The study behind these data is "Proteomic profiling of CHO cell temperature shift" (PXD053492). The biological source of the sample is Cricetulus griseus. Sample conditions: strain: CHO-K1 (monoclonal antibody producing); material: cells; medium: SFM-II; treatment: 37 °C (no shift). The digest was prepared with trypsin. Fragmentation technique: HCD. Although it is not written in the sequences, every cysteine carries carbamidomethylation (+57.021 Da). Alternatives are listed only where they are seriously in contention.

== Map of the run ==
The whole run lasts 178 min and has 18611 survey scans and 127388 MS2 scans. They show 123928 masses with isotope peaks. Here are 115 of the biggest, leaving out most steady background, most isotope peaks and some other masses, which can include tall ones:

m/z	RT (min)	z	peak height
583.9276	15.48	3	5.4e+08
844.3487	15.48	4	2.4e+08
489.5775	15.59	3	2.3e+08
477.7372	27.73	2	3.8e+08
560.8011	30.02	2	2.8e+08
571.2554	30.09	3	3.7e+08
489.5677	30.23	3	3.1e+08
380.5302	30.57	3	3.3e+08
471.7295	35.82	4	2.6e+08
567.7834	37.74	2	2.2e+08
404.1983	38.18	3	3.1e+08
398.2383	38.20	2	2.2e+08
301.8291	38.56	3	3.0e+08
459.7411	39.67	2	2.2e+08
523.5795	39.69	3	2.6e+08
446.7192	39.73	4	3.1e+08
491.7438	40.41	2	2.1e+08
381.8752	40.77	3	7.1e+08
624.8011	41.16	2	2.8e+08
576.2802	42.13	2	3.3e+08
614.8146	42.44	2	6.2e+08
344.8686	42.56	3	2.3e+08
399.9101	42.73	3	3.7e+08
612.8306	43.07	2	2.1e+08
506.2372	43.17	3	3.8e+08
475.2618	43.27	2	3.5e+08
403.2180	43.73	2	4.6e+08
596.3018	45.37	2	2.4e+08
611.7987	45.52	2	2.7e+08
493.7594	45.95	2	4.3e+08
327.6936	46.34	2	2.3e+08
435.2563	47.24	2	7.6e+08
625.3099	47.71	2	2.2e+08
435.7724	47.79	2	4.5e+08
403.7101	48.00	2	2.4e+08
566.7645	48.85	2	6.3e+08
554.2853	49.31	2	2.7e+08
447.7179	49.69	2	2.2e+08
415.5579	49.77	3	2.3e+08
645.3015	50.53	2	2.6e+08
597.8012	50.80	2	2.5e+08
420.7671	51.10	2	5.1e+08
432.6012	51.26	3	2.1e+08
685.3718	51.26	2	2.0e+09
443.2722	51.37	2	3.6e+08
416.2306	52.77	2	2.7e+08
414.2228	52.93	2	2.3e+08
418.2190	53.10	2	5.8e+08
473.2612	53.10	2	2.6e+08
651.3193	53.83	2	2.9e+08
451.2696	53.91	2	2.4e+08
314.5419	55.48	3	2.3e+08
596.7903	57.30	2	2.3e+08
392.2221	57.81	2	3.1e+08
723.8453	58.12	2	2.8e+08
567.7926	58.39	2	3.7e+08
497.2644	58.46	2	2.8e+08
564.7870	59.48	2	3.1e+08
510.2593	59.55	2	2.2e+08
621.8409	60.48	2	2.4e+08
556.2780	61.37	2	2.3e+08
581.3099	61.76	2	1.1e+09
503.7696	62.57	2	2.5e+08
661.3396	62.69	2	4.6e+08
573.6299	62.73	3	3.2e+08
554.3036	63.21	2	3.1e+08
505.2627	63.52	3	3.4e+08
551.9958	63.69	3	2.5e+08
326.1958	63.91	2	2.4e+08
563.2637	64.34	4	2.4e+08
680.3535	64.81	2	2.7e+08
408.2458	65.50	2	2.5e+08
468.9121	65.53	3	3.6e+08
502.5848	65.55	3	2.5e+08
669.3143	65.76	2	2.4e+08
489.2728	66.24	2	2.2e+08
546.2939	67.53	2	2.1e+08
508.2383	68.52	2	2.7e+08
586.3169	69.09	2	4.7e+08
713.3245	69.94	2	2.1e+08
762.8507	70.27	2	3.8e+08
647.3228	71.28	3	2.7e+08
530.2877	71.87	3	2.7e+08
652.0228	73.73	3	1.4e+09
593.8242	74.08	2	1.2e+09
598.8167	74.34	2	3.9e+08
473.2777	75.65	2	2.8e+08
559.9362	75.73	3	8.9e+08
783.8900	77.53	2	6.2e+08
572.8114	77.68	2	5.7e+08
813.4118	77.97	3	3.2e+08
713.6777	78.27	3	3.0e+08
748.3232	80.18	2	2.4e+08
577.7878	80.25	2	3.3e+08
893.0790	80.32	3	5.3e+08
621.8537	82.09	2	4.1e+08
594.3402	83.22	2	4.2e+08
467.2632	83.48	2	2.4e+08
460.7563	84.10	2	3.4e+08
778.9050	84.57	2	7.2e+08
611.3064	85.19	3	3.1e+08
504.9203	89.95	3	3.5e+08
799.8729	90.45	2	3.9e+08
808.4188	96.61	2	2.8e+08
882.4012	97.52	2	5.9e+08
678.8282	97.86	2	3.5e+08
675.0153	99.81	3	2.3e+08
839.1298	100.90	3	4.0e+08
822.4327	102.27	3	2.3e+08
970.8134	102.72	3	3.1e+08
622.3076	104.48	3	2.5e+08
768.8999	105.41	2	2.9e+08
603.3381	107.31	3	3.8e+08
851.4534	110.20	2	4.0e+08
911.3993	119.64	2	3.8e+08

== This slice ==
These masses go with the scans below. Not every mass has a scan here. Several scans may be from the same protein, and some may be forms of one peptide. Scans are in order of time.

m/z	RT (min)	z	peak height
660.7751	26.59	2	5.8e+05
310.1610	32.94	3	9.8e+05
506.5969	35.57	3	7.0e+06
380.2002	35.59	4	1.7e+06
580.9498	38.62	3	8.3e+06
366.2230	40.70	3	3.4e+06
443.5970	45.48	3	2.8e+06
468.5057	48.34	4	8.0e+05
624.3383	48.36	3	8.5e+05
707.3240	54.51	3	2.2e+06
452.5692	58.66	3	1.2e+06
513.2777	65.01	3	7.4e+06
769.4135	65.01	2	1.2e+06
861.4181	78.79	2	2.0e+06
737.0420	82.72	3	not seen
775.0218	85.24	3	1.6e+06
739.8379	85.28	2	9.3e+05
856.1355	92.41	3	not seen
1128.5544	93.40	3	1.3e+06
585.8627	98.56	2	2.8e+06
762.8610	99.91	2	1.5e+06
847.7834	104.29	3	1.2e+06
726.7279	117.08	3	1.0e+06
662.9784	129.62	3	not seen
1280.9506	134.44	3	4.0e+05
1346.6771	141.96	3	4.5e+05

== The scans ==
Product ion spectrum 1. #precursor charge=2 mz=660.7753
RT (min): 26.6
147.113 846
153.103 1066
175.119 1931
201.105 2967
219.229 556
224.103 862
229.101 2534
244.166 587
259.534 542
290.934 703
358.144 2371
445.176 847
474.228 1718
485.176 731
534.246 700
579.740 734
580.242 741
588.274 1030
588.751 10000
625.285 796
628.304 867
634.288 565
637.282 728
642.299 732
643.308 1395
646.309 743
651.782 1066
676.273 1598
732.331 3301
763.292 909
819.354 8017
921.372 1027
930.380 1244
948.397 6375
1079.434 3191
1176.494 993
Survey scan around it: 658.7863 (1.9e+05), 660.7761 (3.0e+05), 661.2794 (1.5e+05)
Marked peaks: 175.12 is y1; 474.23 is y4; 588.27 is y5; 732.33 is y7; 819.35 is y8; 948.40 is y9; 1079.43 is y10; 1176.49 is y11; 588.75 is y11 2+; 930.38 is y9-H2O; 579.74 is y11-H2O 2+; 580.24 is y11-NH3 2+; 224.10 is b3-H2O; 651.78 is p-H2O 2+; 201.11 is internal-PM-CO; 229.10 is internal-PM; 358.14 is internal-PME; 445.18 is internal-SPME
Possible identities:
1) GSPMESGSNPSDR, almost certain
Protein: AP2-associated protein kinase 1 (Aak1, A0A9J7GFS3)

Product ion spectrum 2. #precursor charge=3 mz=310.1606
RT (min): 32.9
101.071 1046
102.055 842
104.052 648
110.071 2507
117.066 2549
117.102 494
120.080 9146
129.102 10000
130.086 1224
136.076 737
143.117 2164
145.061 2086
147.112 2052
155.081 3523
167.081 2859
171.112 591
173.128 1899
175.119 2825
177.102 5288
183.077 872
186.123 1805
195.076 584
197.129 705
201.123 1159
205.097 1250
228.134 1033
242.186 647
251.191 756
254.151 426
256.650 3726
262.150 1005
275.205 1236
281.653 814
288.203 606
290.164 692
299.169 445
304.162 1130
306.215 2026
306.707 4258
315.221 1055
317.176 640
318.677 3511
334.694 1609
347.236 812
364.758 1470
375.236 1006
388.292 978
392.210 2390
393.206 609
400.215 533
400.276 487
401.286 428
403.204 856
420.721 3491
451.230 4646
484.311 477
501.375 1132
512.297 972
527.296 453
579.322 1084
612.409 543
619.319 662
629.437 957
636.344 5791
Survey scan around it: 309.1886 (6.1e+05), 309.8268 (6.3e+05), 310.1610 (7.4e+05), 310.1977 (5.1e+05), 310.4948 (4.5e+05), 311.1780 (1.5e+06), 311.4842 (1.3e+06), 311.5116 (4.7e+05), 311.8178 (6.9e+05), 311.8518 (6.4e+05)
Marked peaks: 175.12 is y1; 262.15 is y2; 375.24 is y3; 512.30 is y4; 256.65 is y4 2+; 334.69 is y6 2+; 400.22 is y7 2+; 102.06 is a1; 104.05 is imm M; 110.07 is imm H
Possible identities:
1) EMGVHISR, highly likely
2) SGFGKFER isolated at M+1, less likely
Protein: ArfGAP with SH3 domain, ankyrin repeat and PH domain1 (Asap1, A0A8C2MIL4)

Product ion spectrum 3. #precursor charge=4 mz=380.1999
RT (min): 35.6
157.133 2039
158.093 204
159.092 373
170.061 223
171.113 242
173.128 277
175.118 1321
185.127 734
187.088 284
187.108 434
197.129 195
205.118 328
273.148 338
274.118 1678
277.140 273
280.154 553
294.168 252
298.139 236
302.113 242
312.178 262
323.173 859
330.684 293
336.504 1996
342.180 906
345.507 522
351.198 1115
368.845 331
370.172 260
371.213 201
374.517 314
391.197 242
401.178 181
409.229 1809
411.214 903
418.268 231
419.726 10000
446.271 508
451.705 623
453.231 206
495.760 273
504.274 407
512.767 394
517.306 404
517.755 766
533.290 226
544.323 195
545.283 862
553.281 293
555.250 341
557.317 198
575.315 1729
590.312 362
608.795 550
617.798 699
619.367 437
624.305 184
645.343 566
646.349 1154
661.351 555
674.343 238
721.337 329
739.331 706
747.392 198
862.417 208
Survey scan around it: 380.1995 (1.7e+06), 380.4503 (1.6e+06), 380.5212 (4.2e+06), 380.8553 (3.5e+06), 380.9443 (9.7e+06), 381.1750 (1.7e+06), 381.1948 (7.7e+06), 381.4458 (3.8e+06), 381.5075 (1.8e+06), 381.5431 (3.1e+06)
Marked peaks: 175.12 is y1; 391.20 is y3; 504.27 is y4; 747.39 is y6; 862.42 is y7; 495.76 is y8 2+; 553.28 is y9 2+; 617.80 is y10 2+; 674.34 is y11 2+; 171.11 is b2; 158.09 is y1-NH3; 608.80 is y10-H2O 2+
Possible identities:
1) VALEDKDKDLTDR, highly likely
Protein: Kinectin 1 (Ktn1, A0A8C2MDD5)

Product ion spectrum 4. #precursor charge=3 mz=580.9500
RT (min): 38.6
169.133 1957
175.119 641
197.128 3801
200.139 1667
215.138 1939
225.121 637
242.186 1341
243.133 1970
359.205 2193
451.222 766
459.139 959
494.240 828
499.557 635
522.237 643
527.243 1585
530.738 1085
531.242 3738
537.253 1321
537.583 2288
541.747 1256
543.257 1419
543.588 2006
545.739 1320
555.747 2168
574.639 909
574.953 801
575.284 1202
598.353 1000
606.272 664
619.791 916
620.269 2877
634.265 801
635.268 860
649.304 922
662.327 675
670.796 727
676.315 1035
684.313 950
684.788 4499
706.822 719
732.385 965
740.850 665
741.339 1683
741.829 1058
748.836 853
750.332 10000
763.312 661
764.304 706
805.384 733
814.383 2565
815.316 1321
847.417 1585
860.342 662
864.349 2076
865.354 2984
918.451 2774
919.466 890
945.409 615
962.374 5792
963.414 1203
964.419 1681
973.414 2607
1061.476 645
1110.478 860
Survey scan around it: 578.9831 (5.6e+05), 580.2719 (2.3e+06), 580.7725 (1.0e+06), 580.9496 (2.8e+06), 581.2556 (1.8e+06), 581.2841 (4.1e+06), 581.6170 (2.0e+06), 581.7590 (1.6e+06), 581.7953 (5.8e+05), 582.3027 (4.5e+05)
Marked peaks: 527.24 is y4; 649.30 is y10 2+; 706.82 is y11 2+; 750.33 is y12 2+; 814.38 is y13 2+; 543.26 is y13 3+; 242.19 is b2; 740.85 is b12 2+; 805.38 is b13 2+; 243.13 is y2-H2O; 741.34 is y12-H2O 2+; 741.83 is y12-NH3 2+; 574.95 is p-H2O 3+; 575.28 is p-NH3 3+; 543.59 is y13 3+ iso1
Possible identities:
1) LKSDEDREQIHEEL, almost certain
Protein: peptidylprolyl isomerase (Fkbp10, G3HLV1)

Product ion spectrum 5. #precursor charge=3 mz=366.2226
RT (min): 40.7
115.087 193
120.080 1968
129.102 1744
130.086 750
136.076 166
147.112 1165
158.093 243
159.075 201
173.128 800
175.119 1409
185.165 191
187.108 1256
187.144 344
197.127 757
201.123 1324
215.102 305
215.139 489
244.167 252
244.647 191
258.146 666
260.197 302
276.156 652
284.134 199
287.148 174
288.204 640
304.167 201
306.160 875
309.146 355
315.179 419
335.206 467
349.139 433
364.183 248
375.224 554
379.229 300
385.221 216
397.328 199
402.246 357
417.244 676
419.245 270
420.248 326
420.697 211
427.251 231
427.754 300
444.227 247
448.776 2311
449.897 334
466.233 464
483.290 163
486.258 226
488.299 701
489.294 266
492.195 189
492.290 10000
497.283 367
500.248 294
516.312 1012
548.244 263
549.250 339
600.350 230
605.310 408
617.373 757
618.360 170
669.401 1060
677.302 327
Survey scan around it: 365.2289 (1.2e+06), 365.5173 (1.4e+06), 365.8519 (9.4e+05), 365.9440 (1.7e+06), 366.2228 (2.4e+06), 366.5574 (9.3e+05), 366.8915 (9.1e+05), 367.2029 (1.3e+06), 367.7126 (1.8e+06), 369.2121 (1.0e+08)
Marked peaks: 175.12 is y1; 288.20 is y2; 402.25 is y4; 669.40 is y7; 335.21 is y7 2+; 448.78 is y9 2+; 492.29 is y10 2+; 201.12 is b2; 158.09 is y1-NH3; 385.22 is y4-NH3; 483.29 is y10-H2O 2+; 173.13 is a2; 244.17 is a3; 159.08 is internal-SA; 315.18 is internal-SAR
Possible identities:
1) LSARPGIGGIR, almost certain
Protein: Polymerase delta-interacting protein 3 (Poldip3, A0A8C2LGW2)

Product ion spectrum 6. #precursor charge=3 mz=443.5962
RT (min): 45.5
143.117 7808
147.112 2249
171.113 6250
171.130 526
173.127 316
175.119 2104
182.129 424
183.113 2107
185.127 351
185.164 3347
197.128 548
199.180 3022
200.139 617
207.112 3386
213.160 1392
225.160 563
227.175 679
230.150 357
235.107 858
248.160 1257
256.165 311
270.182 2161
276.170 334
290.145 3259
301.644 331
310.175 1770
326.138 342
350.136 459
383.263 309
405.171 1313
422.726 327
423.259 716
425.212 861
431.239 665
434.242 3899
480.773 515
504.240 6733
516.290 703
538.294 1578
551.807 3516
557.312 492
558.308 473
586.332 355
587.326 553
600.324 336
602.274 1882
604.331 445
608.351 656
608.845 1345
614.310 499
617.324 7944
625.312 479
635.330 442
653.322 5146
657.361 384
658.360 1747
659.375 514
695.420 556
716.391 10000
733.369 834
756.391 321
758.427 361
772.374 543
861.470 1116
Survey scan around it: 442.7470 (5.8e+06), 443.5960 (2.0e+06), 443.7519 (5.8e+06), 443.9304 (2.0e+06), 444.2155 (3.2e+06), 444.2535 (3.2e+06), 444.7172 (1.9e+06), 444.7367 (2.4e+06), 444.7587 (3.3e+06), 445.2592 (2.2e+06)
Marked peaks: 147.11 is y1; 248.16 is y2; 604.33 is y6; 733.37 is y7; 861.47 is y8; 431.24 is y8 2+; 480.77 is y9 2+; 516.29 is y10 2+; 551.81 is y11 2+; 608.35 is y12 2+; 227.18 is b2; 230.15 is y2-H2O; 422.73 is y8-NH3 2+; 199.18 is a2
Possible identities:
1) LLAAVKEDAAVTK, almost certain
Protein: Kinectin 1 (Ktn1, A0A8C2MDD5)

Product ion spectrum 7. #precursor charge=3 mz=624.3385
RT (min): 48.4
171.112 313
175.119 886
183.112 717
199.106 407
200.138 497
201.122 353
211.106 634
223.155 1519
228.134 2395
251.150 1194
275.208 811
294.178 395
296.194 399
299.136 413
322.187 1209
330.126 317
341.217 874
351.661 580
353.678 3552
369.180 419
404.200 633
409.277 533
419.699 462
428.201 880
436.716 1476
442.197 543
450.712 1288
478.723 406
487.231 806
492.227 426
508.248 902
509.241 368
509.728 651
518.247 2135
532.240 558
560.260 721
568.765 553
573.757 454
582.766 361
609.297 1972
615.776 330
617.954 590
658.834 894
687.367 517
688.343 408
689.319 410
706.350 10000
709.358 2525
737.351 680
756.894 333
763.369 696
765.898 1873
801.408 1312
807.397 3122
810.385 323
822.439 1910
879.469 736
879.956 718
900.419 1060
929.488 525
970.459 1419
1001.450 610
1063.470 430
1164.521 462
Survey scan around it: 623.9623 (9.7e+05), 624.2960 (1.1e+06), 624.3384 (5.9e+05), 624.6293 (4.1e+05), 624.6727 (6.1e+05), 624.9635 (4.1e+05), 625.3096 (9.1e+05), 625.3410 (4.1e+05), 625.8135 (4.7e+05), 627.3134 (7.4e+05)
Marked peaks: 275.21 is y2; 801.41 is y7; 658.83 is y11 2+; 709.36 is y12 2+; 765.90 is y13 2+; 822.44 is y14 2+; 879.47 is y15 2+; 228.13 is b2; 341.22 is b3; 756.89 is y13-H2O 2+; 211.11 is b2-NH3; 200.14 is a2
Possible identities:
1) LNLLTCQVKPNAEDKK, almost certain
Protein: ArfGAP with SH3 domain, ankyrin repeat and PH domain1 (Asap1, A0A8C2MIL4)
Likely co-fragmented peptide: HIKENDYYTPTGEFR, charge 3, m/z 623.96; its peaks: 175.12 is y1; 251.15 is b2; 322.19 is y2; 508.25 is y4; 609.30 is y5; 706.35 is y6; 737.35 is b6; 807.40 is y7; 900.42 is b7; 970.46 is y8; 1164.52 is b9

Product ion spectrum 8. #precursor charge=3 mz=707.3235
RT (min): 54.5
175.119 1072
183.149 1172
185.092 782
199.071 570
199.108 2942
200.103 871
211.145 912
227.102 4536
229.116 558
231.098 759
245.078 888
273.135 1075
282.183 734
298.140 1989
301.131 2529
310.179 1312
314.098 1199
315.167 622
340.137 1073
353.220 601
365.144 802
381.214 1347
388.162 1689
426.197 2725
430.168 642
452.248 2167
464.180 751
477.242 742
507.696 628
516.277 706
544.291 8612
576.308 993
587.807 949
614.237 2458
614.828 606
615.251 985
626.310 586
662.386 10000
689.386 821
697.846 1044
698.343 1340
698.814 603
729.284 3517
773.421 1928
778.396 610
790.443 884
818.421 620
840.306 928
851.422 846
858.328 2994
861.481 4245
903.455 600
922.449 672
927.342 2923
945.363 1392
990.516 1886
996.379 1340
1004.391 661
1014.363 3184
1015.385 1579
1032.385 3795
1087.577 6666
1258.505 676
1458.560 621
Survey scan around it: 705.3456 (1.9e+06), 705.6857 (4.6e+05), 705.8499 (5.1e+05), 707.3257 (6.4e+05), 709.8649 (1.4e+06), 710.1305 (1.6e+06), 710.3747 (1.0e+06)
Marked peaks: 310.18 is y2; 381.21 is y3; 452.25 is y4; 662.39 is y6; 790.44 is y7; 861.48 is y8; 990.52 is y9; 1087.58 is y10; 544.29 is y10 2+; 587.81 is y11 2+; 301.13 is b2; 388.16 is b3; 729.28 is b6; 365.14 is b6 2+; 858.33 is b7; 945.36 is b8; 1032.39 is b9; 1258.51 is b11; 773.42 is y7-NH3; 840.31 is b7-H2O; 927.34 is b8-H2O; 464.18 is b8-H2O 2+; 1014.36 is b9-H2O; 507.70 is b9-H2O 2+; 273.14 is a2; 1004.39 is a9; 183.15 is internal-PI-CO; 185.09 is internal-SP; 199.11 is internal-PE-CO; 200.10 is internal-AQ; 211.15 is internal-PI; 227.10 is internal-PE; 245.08 is internal-ED; 282.18 is internal-PIA; 298.14 is internal-PEA; 353.22 is internal-PIAA; 426.20 is internal-PEAQ
Possible identities:
1) HYSPEDESSPEAQPIAAYK isolated at M+1, almost certain
Protein: AP2-associated protein kinase 1 (Aak1, A0A9J7GFS3)

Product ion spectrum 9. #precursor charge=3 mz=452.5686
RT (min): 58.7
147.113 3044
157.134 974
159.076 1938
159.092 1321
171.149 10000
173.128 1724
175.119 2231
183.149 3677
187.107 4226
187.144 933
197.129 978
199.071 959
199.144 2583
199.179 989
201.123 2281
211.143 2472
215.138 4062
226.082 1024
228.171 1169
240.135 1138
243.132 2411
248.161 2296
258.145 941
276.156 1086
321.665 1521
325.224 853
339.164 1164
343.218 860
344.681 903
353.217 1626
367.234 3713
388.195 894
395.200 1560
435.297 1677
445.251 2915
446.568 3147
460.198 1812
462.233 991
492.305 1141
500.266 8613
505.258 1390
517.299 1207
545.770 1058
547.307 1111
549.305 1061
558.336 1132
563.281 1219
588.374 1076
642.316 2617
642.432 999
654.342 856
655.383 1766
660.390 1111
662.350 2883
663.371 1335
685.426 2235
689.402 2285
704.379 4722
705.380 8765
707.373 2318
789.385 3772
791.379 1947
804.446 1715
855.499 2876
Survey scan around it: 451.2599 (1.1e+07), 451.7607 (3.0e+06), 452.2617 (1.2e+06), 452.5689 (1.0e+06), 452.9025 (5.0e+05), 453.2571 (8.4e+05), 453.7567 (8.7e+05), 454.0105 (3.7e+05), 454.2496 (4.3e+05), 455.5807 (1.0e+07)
Marked peaks: 147.11 is y1; 248.16 is y2; 505.26 is y4; 642.32 is y5; 321.67 is y5 2+; 789.39 is y6; 395.20 is y6 2+; 500.27 is y8 2+; 226.08 is b2-H2O; 339.16 is b3-H2O; 549.31 is b5-H2O; 545.77 is b9-H2O 2+; 446.57 is p-H2O 3+
Possible identities:
1) QDIPLFHQETK, almost certain
Protein: Kinectin 1 (Ktn1, A0A8C2MDD5)

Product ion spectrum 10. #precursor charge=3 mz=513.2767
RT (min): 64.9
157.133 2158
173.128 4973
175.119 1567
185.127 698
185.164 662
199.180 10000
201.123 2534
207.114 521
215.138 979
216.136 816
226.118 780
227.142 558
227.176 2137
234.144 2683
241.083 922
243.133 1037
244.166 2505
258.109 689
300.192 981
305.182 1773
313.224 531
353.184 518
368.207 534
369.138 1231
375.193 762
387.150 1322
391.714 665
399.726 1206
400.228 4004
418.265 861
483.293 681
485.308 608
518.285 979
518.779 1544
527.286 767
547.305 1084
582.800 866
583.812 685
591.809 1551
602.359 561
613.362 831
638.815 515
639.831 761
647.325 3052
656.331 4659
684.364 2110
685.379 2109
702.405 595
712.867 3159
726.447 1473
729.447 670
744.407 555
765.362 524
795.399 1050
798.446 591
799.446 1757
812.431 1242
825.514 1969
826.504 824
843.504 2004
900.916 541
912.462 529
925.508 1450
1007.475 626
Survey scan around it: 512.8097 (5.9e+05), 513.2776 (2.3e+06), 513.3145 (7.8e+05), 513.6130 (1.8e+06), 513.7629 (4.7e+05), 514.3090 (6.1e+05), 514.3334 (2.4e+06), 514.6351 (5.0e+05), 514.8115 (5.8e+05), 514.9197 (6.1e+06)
Marked peaks: 234.14 is y2; 305.18 is y3; 418.27 is y4; 547.31 is y5; 684.36 is y6; 812.43 is y7; 925.51 is y8; 527.29 is y9 2+; 591.81 is y10 2+; 656.33 is y11 2+; 712.87 is y12 2+; 227.18 is b2; 216.14 is y2-H2O; 201.12 is y4-NH3 2+; 795.40 is y7-NH3; 518.29 is y9-H2O 2+; 518.78 is y9-NH3 2+; 582.80 is y10-H2O 2+; 647.33 is y11-H2O 2+; 199.18 is a2; 157.13 is internal-IA-CO; 185.13 is internal-IA; 215.14 is internal-LE-CO; 243.13 is internal-LE; 258.11 is internal-EQ; 369.14 is internal-EEQ-H2O; 387.15 is internal-EEQ
Possible identities:
1) LLEEQLQHEIASK, almost certain
Protein: Kinectin 1 (Ktn1, A0A8C2MDD5)

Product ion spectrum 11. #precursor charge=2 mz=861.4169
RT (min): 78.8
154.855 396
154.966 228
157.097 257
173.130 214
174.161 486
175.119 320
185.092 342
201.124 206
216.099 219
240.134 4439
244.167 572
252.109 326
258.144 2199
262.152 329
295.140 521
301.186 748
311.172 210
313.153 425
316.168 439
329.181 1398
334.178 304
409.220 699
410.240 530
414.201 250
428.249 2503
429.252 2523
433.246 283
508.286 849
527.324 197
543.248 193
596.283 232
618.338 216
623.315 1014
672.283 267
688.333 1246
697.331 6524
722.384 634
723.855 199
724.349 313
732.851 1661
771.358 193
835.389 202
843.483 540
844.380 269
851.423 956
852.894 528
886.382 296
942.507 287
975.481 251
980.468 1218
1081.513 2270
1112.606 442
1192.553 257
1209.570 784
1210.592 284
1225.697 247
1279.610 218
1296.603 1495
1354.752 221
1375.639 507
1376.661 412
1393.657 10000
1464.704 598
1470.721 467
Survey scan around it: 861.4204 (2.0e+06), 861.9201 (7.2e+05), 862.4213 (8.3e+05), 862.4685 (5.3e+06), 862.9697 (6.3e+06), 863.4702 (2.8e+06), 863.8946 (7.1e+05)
Marked peaks: 175.12 is y1; 262.15 is y2; 409.22 is y3; 508.29 is y4; 623.32 is y5; 722.38 is y6; 851.42 is y7; 980.47 is y8; 1081.51 is y9; 1209.57 is y10; 1296.60 is y11; 1393.66 is y12; 697.33 is y12 2+; 1464.70 is y13; 732.85 is y13 2+; 258.14 is b3; 329.18 is b4; 1192.55 is y10-NH3; 596.28 is y10-H2O 2+; 1375.64 is y12-H2O; 688.33 is y12-H2O 2+; 240.13 is b3-H2O; 311.17 is b4-H2O; 301.19 is a4; 157.10 is internal-PS-CO; 173.13 is internal-SL-CO; 185.09 is internal-PS; 201.12 is internal-SL; 216.10 is internal-SQ; 295.14 is internal-PSQ-H2O; 313.15 is internal-PSQ; 316.17 is internal-VFS-H2O; 334.18 is internal-VFS; 672.28 is internal-PSQTEE
Possible identities:
1) GSLAPSQTEEVDVFSR, almost certain
Protein: AP2-associated protein kinase 1 (Aak1, A0A9J7GFS3)

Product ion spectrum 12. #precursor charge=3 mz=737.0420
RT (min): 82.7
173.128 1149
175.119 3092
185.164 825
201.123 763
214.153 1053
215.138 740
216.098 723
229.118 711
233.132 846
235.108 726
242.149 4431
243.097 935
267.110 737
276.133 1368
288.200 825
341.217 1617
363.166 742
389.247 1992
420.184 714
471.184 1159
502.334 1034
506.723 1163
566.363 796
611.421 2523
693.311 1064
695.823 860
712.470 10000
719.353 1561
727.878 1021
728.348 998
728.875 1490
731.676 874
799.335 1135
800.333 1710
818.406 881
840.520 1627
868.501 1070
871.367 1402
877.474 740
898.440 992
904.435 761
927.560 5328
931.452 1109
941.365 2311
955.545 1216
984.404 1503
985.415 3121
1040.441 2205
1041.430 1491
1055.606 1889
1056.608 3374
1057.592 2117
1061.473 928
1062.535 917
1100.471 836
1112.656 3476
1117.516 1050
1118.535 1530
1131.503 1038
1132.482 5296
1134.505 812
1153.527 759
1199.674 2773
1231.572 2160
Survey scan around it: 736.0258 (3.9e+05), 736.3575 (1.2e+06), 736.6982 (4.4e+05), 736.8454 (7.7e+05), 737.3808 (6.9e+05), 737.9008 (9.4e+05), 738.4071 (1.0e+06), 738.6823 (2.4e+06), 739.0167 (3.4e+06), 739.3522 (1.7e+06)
Marked peaks: 175.12 is y1; 288.20 is y2; 611.42 is y5; 955.55 is y8; 1056.61 is y9; 941.37 is b8; 471.18 is b8 2+; 1040.44 is b9; 1153.53 is b10
Possible identities:
1) CNLHMNGNVITSEQPILLR, highly likely
Protein: Polymerase delta-interacting protein 3 (Poldip3, A0A8C2LGW2)

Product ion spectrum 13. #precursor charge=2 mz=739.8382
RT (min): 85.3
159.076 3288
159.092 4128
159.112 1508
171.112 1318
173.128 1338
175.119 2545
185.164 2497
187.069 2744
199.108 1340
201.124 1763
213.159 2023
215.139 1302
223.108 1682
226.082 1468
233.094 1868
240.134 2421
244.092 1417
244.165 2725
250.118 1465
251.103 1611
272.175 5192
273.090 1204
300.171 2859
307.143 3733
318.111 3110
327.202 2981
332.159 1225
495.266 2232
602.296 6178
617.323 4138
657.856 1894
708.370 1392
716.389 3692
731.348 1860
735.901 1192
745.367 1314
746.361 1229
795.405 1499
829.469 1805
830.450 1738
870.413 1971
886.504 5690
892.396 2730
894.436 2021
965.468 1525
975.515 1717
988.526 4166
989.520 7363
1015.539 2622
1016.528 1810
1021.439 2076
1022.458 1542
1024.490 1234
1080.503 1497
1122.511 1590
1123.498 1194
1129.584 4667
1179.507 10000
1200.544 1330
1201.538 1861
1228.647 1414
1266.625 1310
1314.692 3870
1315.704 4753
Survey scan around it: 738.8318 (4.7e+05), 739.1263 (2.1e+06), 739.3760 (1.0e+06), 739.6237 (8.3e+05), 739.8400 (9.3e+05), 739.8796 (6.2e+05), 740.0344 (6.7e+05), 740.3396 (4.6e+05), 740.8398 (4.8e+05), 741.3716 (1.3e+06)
Marked peaks: 307.14 is y2; 892.40 is y7; 1021.44 is y8; 1179.51 is y10; 300.17 is b2; 272.18 is a2; 159.09 is imm W
Possible identities:
1) IWGTEGDNWICK, highly likely
Protein: Probable cytosolic iron-sulfur protein assembly protein CIAO1 (Ciao1, A0A3L7HFF9)
Likely co-fragmented peptide: YSVNEGLVAEIER, charge 2, m/z 739.88; its peaks: 175.12 is y1; 251.10 is b2; 617.32 is y5; 716.39 is y6; 886.50 is y8; 1015.54 is y9; 1129.58 is y10; 1228.65 is y11

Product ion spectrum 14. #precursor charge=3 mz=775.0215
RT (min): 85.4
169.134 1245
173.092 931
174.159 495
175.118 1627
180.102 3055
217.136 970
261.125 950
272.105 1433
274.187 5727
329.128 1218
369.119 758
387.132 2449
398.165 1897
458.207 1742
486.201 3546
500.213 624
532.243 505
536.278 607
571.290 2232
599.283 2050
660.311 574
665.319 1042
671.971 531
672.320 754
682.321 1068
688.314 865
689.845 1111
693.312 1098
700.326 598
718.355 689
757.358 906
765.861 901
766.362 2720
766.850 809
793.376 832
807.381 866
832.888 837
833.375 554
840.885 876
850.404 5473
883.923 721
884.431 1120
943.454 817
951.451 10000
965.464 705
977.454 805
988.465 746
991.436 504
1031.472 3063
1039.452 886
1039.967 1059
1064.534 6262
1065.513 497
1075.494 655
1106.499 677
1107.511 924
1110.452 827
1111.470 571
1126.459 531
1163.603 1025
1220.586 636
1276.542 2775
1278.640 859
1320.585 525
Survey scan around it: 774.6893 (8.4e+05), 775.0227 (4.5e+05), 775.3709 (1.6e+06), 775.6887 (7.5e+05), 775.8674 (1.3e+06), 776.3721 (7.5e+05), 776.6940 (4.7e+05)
Marked peaks: 175.12 is y1; 532.24 is y4; 660.31 is y5; 807.38 is y6; 1126.46 is y9; 840.89 is y14 2+; 1039.45 is y18 2+; 693.31 is y18 3+; 1065.51 is b10-H2O; 217.14 is a2
Possible identities:
1) LMPGQDPDKTIGDM[+15.9949]FQNQDR isolated at M+1, about even
2) LM[+15.9949]PGQDPDKTIGDMFQNQDR isolated at M+1, less likely
Protein: peptidylprolyl isomerase (Fkbp10, G3HLV1), if the peptide is right

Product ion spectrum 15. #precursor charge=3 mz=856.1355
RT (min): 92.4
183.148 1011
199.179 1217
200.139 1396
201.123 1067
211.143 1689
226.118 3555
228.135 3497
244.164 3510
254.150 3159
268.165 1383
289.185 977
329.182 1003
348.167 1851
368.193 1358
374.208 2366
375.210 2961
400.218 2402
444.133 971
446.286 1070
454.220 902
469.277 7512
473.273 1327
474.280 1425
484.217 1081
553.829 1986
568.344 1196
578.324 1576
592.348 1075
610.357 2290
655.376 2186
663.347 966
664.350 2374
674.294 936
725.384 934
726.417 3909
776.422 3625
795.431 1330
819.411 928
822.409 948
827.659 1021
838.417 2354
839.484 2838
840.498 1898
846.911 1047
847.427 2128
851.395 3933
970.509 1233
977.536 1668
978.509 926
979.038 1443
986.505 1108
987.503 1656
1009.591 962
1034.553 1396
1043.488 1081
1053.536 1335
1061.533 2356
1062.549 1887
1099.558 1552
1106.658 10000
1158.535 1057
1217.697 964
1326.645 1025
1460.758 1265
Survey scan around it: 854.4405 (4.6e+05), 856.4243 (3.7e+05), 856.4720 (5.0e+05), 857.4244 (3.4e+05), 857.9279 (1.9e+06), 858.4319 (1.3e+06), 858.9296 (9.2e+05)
Marked peaks: 244.16 is y2; 469.28 is y4; 568.34 is y5; 655.38 is y6; 726.42 is y7; 839.48 is y8; 1009.59 is y10; 1106.66 is y11; 553.83 is y11 2+; 795.43 is y16 2+; 979.04 is y20 2+; 400.22 is b4; 610.36 is b6; 977.54 is b10; 1034.55 is b11; 1460.76 is b15; 1217.70 is y12-NH3; 970.51 is y20-NH3 2+; 254.15 is b3-H2O; 592.35 is b6-H2O; 183.15 is internal-PL-CO; 200.14 is internal-VQ-CO; 201.12 is internal-TV; 211.14 is internal-PL; 226.12 is internal-QP; 228.14 is internal-VQ; 268.17 is internal-PGL; 329.18 is internal-TVQ; 368.19 is internal-PQAA
Possible identities:
1) ATVQPLPQAAGPSNQPGLLASVPQPK, highly likely
Protein: AP2-associated protein kinase 1 (Aak1, A0A9J7GFS3)

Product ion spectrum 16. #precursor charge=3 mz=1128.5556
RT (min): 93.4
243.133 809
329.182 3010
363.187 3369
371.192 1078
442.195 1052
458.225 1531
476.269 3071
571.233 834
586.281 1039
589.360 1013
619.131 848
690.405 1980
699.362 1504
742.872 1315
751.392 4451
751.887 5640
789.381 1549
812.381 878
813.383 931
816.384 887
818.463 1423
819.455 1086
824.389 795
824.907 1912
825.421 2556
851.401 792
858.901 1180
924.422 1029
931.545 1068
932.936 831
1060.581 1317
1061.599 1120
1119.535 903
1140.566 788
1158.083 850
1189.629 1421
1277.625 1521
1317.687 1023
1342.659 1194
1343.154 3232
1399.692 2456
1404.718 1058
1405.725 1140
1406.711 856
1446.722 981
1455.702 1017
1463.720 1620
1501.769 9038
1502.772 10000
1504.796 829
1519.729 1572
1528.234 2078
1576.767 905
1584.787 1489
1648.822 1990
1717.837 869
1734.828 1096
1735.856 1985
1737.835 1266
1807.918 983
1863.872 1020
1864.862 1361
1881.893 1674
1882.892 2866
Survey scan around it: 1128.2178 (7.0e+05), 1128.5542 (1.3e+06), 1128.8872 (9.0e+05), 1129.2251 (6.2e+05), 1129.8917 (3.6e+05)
Marked peaks: 363.19 is y3; 476.27 is y4; 589.36 is y5; 690.41 is y6; 818.46 is y7; 931.55 is y8; 1060.58 is y9; 1189.63 is y10; 1405.73 is y12; 1502.77 is y13; 751.89 is y13 2+; 825.42 is y14 2+; 1807.92 is y16; 1158.08 is y20 2+; 1343.15 is y23 2+; 1399.69 is y24 2+; 1463.72 is y25 2+; 1528.23 is y26 2+; 1584.79 is y27 2+; 1648.82 is y28 2+; 329.18 is b3; 458.23 is b4; 586.28 is b5; 699.36 is b6; 1576.77 is b13; 824.39 is b14 2+; 1734.83 is b15; 1881.89 is b16; 742.87 is y13-H2O 2+; 1277.63 is y22-NH3 2+; 1519.73 is y26-NH3 2+; 858.90 is b15-H2O 2+; 1863.87 is b16-H2O; 1864.86 is b16-NH3; 932.94 is b16-NH3 2+; 371.19 is internal-QIE; 1882.89 is b16 iso1
Possible identities:
1) SQIEQLNQQNHQQASFPSQ[+0.9840]EELQTIISEK, about even
Protein: Kinectin 1 (Ktn1, A0A8C2MDD5), if the peptide is right

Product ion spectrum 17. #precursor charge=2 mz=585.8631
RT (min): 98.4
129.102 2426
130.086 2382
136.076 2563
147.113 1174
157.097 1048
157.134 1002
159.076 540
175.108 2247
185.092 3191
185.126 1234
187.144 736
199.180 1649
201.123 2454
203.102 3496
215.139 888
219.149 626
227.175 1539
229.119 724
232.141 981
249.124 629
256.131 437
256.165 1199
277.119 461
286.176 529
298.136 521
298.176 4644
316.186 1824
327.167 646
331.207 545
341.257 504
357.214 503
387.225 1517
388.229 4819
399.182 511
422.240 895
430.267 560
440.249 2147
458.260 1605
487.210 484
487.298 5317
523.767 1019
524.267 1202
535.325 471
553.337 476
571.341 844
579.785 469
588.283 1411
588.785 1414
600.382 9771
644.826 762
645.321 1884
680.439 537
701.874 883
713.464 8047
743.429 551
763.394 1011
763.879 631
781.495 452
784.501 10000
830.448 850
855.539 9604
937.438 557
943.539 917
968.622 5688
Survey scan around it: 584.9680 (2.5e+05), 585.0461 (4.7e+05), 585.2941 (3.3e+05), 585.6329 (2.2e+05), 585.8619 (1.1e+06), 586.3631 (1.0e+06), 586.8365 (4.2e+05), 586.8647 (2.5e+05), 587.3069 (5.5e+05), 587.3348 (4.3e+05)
Marked peaks: 232.14 is y2; 331.21 is y3; 388.23 is y4; 487.30 is y5; 600.38 is y6; 713.46 is y7; 784.50 is y8; 855.54 is y9; 968.62 is y10; 203.10 is b2; 316.19 is b3; 387.23 is b4; 458.26 is b5; 571.34 is b6; 185.09 is b2-H2O; 298.18 is b3-H2O; 440.25 is b5-H2O; 553.34 is b6-H2O; 175.11 is a2; 430.27 is a5; 129.10 is internal-VG-CO; 157.10 is internal-VG; 157.13 is internal-LA-CO; 185.13 is internal-LA; 187.14 is internal-TL-CO; 199.18 is internal-II-CO; 215.14 is internal-TL; 227.18 is internal-II; 256.17 is internal-LAA; 286.18 is internal-TLA; 357.21 is internal-TLAA
Possible identities:
1) TTLAAIIVGVGR, almost certain
Protein: peptidylprolyl isomerase (Fkbp10, G3HLV1)

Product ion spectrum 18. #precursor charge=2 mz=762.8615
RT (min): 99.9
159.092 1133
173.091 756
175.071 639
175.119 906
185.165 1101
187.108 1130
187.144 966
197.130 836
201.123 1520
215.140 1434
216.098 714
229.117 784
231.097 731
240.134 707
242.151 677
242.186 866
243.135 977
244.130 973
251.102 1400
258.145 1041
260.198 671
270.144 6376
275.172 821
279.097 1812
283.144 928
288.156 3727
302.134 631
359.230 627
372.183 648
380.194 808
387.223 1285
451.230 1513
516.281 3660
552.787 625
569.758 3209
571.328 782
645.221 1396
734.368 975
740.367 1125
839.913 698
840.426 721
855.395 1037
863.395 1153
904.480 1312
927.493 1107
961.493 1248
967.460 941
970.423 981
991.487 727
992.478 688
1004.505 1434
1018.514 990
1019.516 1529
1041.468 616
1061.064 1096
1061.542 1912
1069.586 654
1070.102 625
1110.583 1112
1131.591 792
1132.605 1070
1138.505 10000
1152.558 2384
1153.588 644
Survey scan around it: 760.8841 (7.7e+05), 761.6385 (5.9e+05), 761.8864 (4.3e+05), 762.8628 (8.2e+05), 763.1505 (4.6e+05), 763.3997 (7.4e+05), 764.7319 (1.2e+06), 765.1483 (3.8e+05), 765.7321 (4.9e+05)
Marked peaks: 740.37 is y6; 855.40 is y7; 970.42 is y8; 1041.47 is y9; 1138.51 is y10; 569.76 is y10 2+; 175.07 is b2; 288.16 is b3; 387.22 is b4; 270.14 is b3-H2O; 359.23 is a4; 645.22 is internal-PADDMD
Possible identities:
1) SSLVPADDMDIFSK, almost certain
Protein: AP2-associated protein kinase 1 (Aak1, A0A9J7GFS3)

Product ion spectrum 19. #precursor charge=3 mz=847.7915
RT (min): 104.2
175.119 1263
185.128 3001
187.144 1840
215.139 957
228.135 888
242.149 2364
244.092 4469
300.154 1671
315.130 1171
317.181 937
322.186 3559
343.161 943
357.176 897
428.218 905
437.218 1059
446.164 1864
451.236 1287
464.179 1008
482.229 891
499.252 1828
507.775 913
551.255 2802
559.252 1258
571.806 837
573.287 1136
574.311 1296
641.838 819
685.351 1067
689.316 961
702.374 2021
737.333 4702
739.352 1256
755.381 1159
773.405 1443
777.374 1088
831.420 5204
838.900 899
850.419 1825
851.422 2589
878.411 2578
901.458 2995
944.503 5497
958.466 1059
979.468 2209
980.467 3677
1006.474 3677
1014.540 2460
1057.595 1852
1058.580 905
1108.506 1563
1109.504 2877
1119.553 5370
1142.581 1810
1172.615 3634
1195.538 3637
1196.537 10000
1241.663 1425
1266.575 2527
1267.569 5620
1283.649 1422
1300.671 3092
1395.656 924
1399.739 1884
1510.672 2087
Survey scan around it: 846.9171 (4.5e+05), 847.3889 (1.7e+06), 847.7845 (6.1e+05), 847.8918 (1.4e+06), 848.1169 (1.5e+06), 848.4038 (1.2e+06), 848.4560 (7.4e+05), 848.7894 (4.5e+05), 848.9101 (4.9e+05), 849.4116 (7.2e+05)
Marked peaks: 574.31 is y5; 702.37 is y6; 831.42 is y7; 944.50 is y8; 1057.60 is y9; 1172.62 is y10; 1300.67 is y11; 1399.74 is y12; 573.29 is b5; 773.41 is b7; 901.46 is b8; 451.24 is b8 2+; 1014.54 is b9; 507.78 is b9 2+; 571.81 is b10 2+; 1241.66 is b11; 685.35 is y6-NH3; 1283.65 is y11-NH3; 641.84 is y11-H2O 2+; 755.38 is b7-H2O; 315.13 is internal-NEA; 343.16 is internal-VQD; 357.18 is internal-QDI
Possible identities:
1) VSKEESLQIQVQDILEQNEALK, highly likely
Protein: Kinectin 1 (Ktn1, A0A8C2MDD5)

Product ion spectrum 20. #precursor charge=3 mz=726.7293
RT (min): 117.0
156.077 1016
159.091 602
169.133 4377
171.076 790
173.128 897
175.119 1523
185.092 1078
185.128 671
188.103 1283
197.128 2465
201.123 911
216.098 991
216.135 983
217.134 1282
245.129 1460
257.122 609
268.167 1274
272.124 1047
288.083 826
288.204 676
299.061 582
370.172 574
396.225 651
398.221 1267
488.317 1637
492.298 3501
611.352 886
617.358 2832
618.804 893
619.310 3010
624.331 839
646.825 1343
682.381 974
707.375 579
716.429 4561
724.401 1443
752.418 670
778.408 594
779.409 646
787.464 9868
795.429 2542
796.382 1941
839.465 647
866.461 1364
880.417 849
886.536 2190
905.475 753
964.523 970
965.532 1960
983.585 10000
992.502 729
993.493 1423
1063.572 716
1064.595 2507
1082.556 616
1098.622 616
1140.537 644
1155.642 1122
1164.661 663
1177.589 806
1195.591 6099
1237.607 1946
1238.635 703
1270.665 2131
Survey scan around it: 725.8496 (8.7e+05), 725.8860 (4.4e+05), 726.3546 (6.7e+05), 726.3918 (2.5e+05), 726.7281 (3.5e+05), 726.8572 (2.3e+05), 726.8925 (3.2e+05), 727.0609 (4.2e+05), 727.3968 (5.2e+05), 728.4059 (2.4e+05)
Marked peaks: 175.12 is y1; 288.20 is y2; 488.32 is y4; 617.36 is y5; 716.43 is y6; 787.46 is y7; 886.54 is y8; 983.59 is y9; 492.30 is y9 2+; 1098.62 is y10; 1155.64 is y11; 1270.67 is y12; 185.09 is b2; 272.12 is b3; 724.40 is b7; 795.43 is b8; 398.22 is b8 2+; 1195.59 is b12; 646.83 is b13 2+; 707.38 is b7-NH3; 778.41 is b8-NH3; 1177.59 is b12-H2O; 169.13 is internal-PV-CO; 173.13 is internal-SL-CO; 185.13 is internal-AL; 197.13 is internal-PV; 201.12 is internal-SL; 216.14 is internal-SK; 268.17 is internal-PVA; 288.08 is internal-DGD; 396.23 is internal-PLNA; 624.33 is internal-PLNALD
Possible identities:
1) [+42.0106]-AASKPLNALDGDPVAVESLLR, almost certain
Protein: Cysteine sulfinic acid decarboxylase (Csad, A0A8C2M516)

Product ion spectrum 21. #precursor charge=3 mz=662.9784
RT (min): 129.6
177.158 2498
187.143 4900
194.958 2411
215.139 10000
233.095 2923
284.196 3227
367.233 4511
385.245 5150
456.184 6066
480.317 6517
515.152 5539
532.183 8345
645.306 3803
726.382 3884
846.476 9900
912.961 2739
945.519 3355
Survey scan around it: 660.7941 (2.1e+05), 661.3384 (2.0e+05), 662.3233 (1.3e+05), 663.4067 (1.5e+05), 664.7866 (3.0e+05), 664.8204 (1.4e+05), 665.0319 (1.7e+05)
Marked peaks: 187.14 is y3 2+; 846.48 is y7; 233.10 is b2
Possible identities:
1) TMMFSEDEAVCVVDLLK, about even
Protein: Kinectin 1 (Ktn1, A0A8C2MDD5), if the peptide is right

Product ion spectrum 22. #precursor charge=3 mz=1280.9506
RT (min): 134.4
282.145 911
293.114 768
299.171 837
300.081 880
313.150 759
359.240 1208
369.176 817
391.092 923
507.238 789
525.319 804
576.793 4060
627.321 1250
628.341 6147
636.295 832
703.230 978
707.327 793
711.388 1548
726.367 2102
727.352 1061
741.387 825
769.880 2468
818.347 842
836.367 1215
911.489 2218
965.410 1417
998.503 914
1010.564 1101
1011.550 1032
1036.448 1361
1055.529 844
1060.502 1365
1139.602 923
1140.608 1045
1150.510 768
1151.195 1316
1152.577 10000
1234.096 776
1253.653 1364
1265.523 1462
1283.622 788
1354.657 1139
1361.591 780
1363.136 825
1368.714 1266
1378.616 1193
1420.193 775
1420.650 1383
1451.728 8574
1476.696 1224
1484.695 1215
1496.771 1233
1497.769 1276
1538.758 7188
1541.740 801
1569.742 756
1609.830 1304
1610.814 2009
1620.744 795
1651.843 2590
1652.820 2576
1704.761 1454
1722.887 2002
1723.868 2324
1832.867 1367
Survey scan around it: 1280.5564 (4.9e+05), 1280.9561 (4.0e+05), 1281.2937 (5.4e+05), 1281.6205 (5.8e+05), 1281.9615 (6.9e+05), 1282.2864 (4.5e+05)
Marked peaks: 359.24 is y3; 628.34 is y6; 998.50 is y9; 1055.53 is y10; 1152.58 is y11; 576.79 is y11 2+; 627.32 is y12 2+; 1354.66 is y13; 1451.73 is y14; 726.37 is y14 2+; 1538.76 is y15; 769.88 is y15 2+; 1651.84 is y16; 1722.89 is y17; 507.24 is b4; 636.30 is b5; 707.33 is b6; 836.37 is b7; 965.41 is b8; 1036.45 is b9; 1265.52 is b11; 1378.62 is b12; 818.35 is b7-H2O; 1361.59 is b12-NH3; 293.11 is internal-YE; 299.17 is internal-QVA
Possible identities:
1) TLYEEAEEANDISQQVANLAISPTTPGPSWPGDALR, almost certain
Protein: Neurochondrin (Ncdn, A0A9J7JE19)
Likely co-fragmented peptide: DCDPNTGEIDEEGYEDEYVLEDLEVTVADHIQK, charge 3, m/z 1280.56; its peaks: 391.09 is b3; 703.23 is b6; 911.49 is y8; 1010.56 is y9; 1139.60 is y10

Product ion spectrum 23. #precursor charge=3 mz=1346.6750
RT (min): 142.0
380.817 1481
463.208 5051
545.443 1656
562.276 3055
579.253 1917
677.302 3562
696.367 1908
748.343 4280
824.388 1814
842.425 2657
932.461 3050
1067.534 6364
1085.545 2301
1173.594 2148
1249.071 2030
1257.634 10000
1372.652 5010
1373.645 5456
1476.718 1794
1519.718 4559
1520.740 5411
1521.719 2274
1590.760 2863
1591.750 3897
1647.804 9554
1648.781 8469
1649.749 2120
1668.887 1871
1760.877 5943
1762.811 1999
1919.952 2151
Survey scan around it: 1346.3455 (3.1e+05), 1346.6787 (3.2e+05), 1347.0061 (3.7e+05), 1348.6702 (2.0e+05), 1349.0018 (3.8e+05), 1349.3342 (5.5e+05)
Marked peaks: 463.21 is y3; 562.28 is y4; 677.30 is y5; 748.34 is y6; 932.46 is y8; 1257.63 is y11; 1372.65 is y12; 1519.72 is y13; 1590.76 is y14; 824.39 is y15 2+; 1760.88 is y16; 842.43 is b8; 1085.55 is b11; 1067.53 is b11-H2O; 1373.65 is y12 iso1; 1591.75 is y14 iso1
Possible identities:
1) QISLAEAEGSVPFLVSTTSGTTVLGAFDPLDAIADVCQR isolated at M+2, highly likely
Protein: Cysteine sulfinic acid decarboxylase (Csad, A0A8C2M516)

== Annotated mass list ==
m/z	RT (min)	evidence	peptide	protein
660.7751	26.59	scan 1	GSPMESGSNPSDR	Aak1
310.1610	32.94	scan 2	EMGVHISR	Asap1
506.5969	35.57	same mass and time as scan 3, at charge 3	VALEDKDKDLTDR	Ktn1
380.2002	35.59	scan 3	VALEDKDKDLTDR	Ktn1
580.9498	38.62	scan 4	LKSDEDREQIHEEL	Fkbp10
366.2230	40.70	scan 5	LSARPGIGGIR	Poldip3
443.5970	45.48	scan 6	LLAAVKEDAAVTK	Ktn1
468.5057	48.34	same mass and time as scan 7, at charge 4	LNLLTCQVKPNAEDKK	Asap1
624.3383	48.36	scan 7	LNLLTCQVKPNAEDKK	Asap1
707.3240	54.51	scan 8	HYSPEDESSPEAQPIAAYK isolated at M+1	Aak1
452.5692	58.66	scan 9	QDIPLFHQETK	Ktn1
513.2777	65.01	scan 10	LLEEQLQHEIASK	Ktn1
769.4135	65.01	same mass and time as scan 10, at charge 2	LLEEQLQHEIASK	Ktn1
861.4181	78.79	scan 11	GSLAPSQTEEVDVFSR	Aak1
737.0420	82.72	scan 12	CNLHMNGNVITSEQPILLR	Poldip3
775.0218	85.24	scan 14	LMPGQDPDKTIGDM[+15.9949]FQNQDR isolated at M+1 (only a guess)	Fkbp10, if the peptide is right
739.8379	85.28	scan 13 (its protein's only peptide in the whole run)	IWGTEGDNWICK	Ciao1 (rests on one peptide)
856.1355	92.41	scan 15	ATVQPLPQAAGPSNQPGLLASVPQPK	Aak1
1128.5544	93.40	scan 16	SQIEQLNQQNHQQASFPSQ[+0.9840]EELQTIISEK (uncertain)	Ktn1, if the peptide is right
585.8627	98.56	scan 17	TTLAAIIVGVGR	Fkbp10
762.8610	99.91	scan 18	SSLVPADDMDIFSK	Aak1
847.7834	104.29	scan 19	VSKEESLQIQVQDILEQNEALK	Ktn1
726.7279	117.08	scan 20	[+42.0106]-AASKPLNALDGDPVAVESLLR	Csad
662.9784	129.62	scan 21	TMMFSEDEAVCVVDLLK (uncertain)	Ktn1, if the peptide is right
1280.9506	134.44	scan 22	TLYEEAEEANDISQQVANLAISPTTPGPSWPGDALR	Ncdn
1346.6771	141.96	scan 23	QISLAEAEGSVPFLVSTTSGTTVLGAFDPLDAIADVCQR isolated at M+2	Csad

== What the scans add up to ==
- Scans 1, 8, 11, 15 and 18: 5 peptides of AP2-associated protein kinase 1 (Aak1, A0A9J7GFS3). These scans cover residues 394-419, 1012-1025, 1032-1047, 1125-1137 and 1168-1186 of its 1232 residues.
- Scans 2 and 7: 2 peptides of ArfGAP with SH3 domain, ankyrin repeat and PH domain1 (Asap1, A0A8C2MIL4). These scans cover residues 383-398 and 498-505 of its 1148 residues.
- Scans 3, 6, 9, 10 and 19: 5 peptides of Kinectin 1 (Ktn1, A0A8C2MDD5). These scans cover residues 191-201, 340-352, 561-582, 684-696 and 881-893 of its 1350 residues. Scans 16 and 21 may belong here too.
- Scans 4 and 17: 2 peptides of peptidylprolyl isomerase (Fkbp10, G3HLV1). These scans cover residues 85-96 and 568-581 of its 581 residues. Scan 14 may belong here too.
- Scans 5 and 12: 2 peptides of Polymerase delta-interacting protein 3 (Poldip3, A0A8C2LGW2). These scans cover residues 21-31 and 343-361 of its 418 residues.
- Scans 20 and 23: 2 peptides of Cysteine sulfinic acid decarboxylase (Csad, A0A8C2M516). These scans cover residues 2-22 and 227-265 of its 493 residues.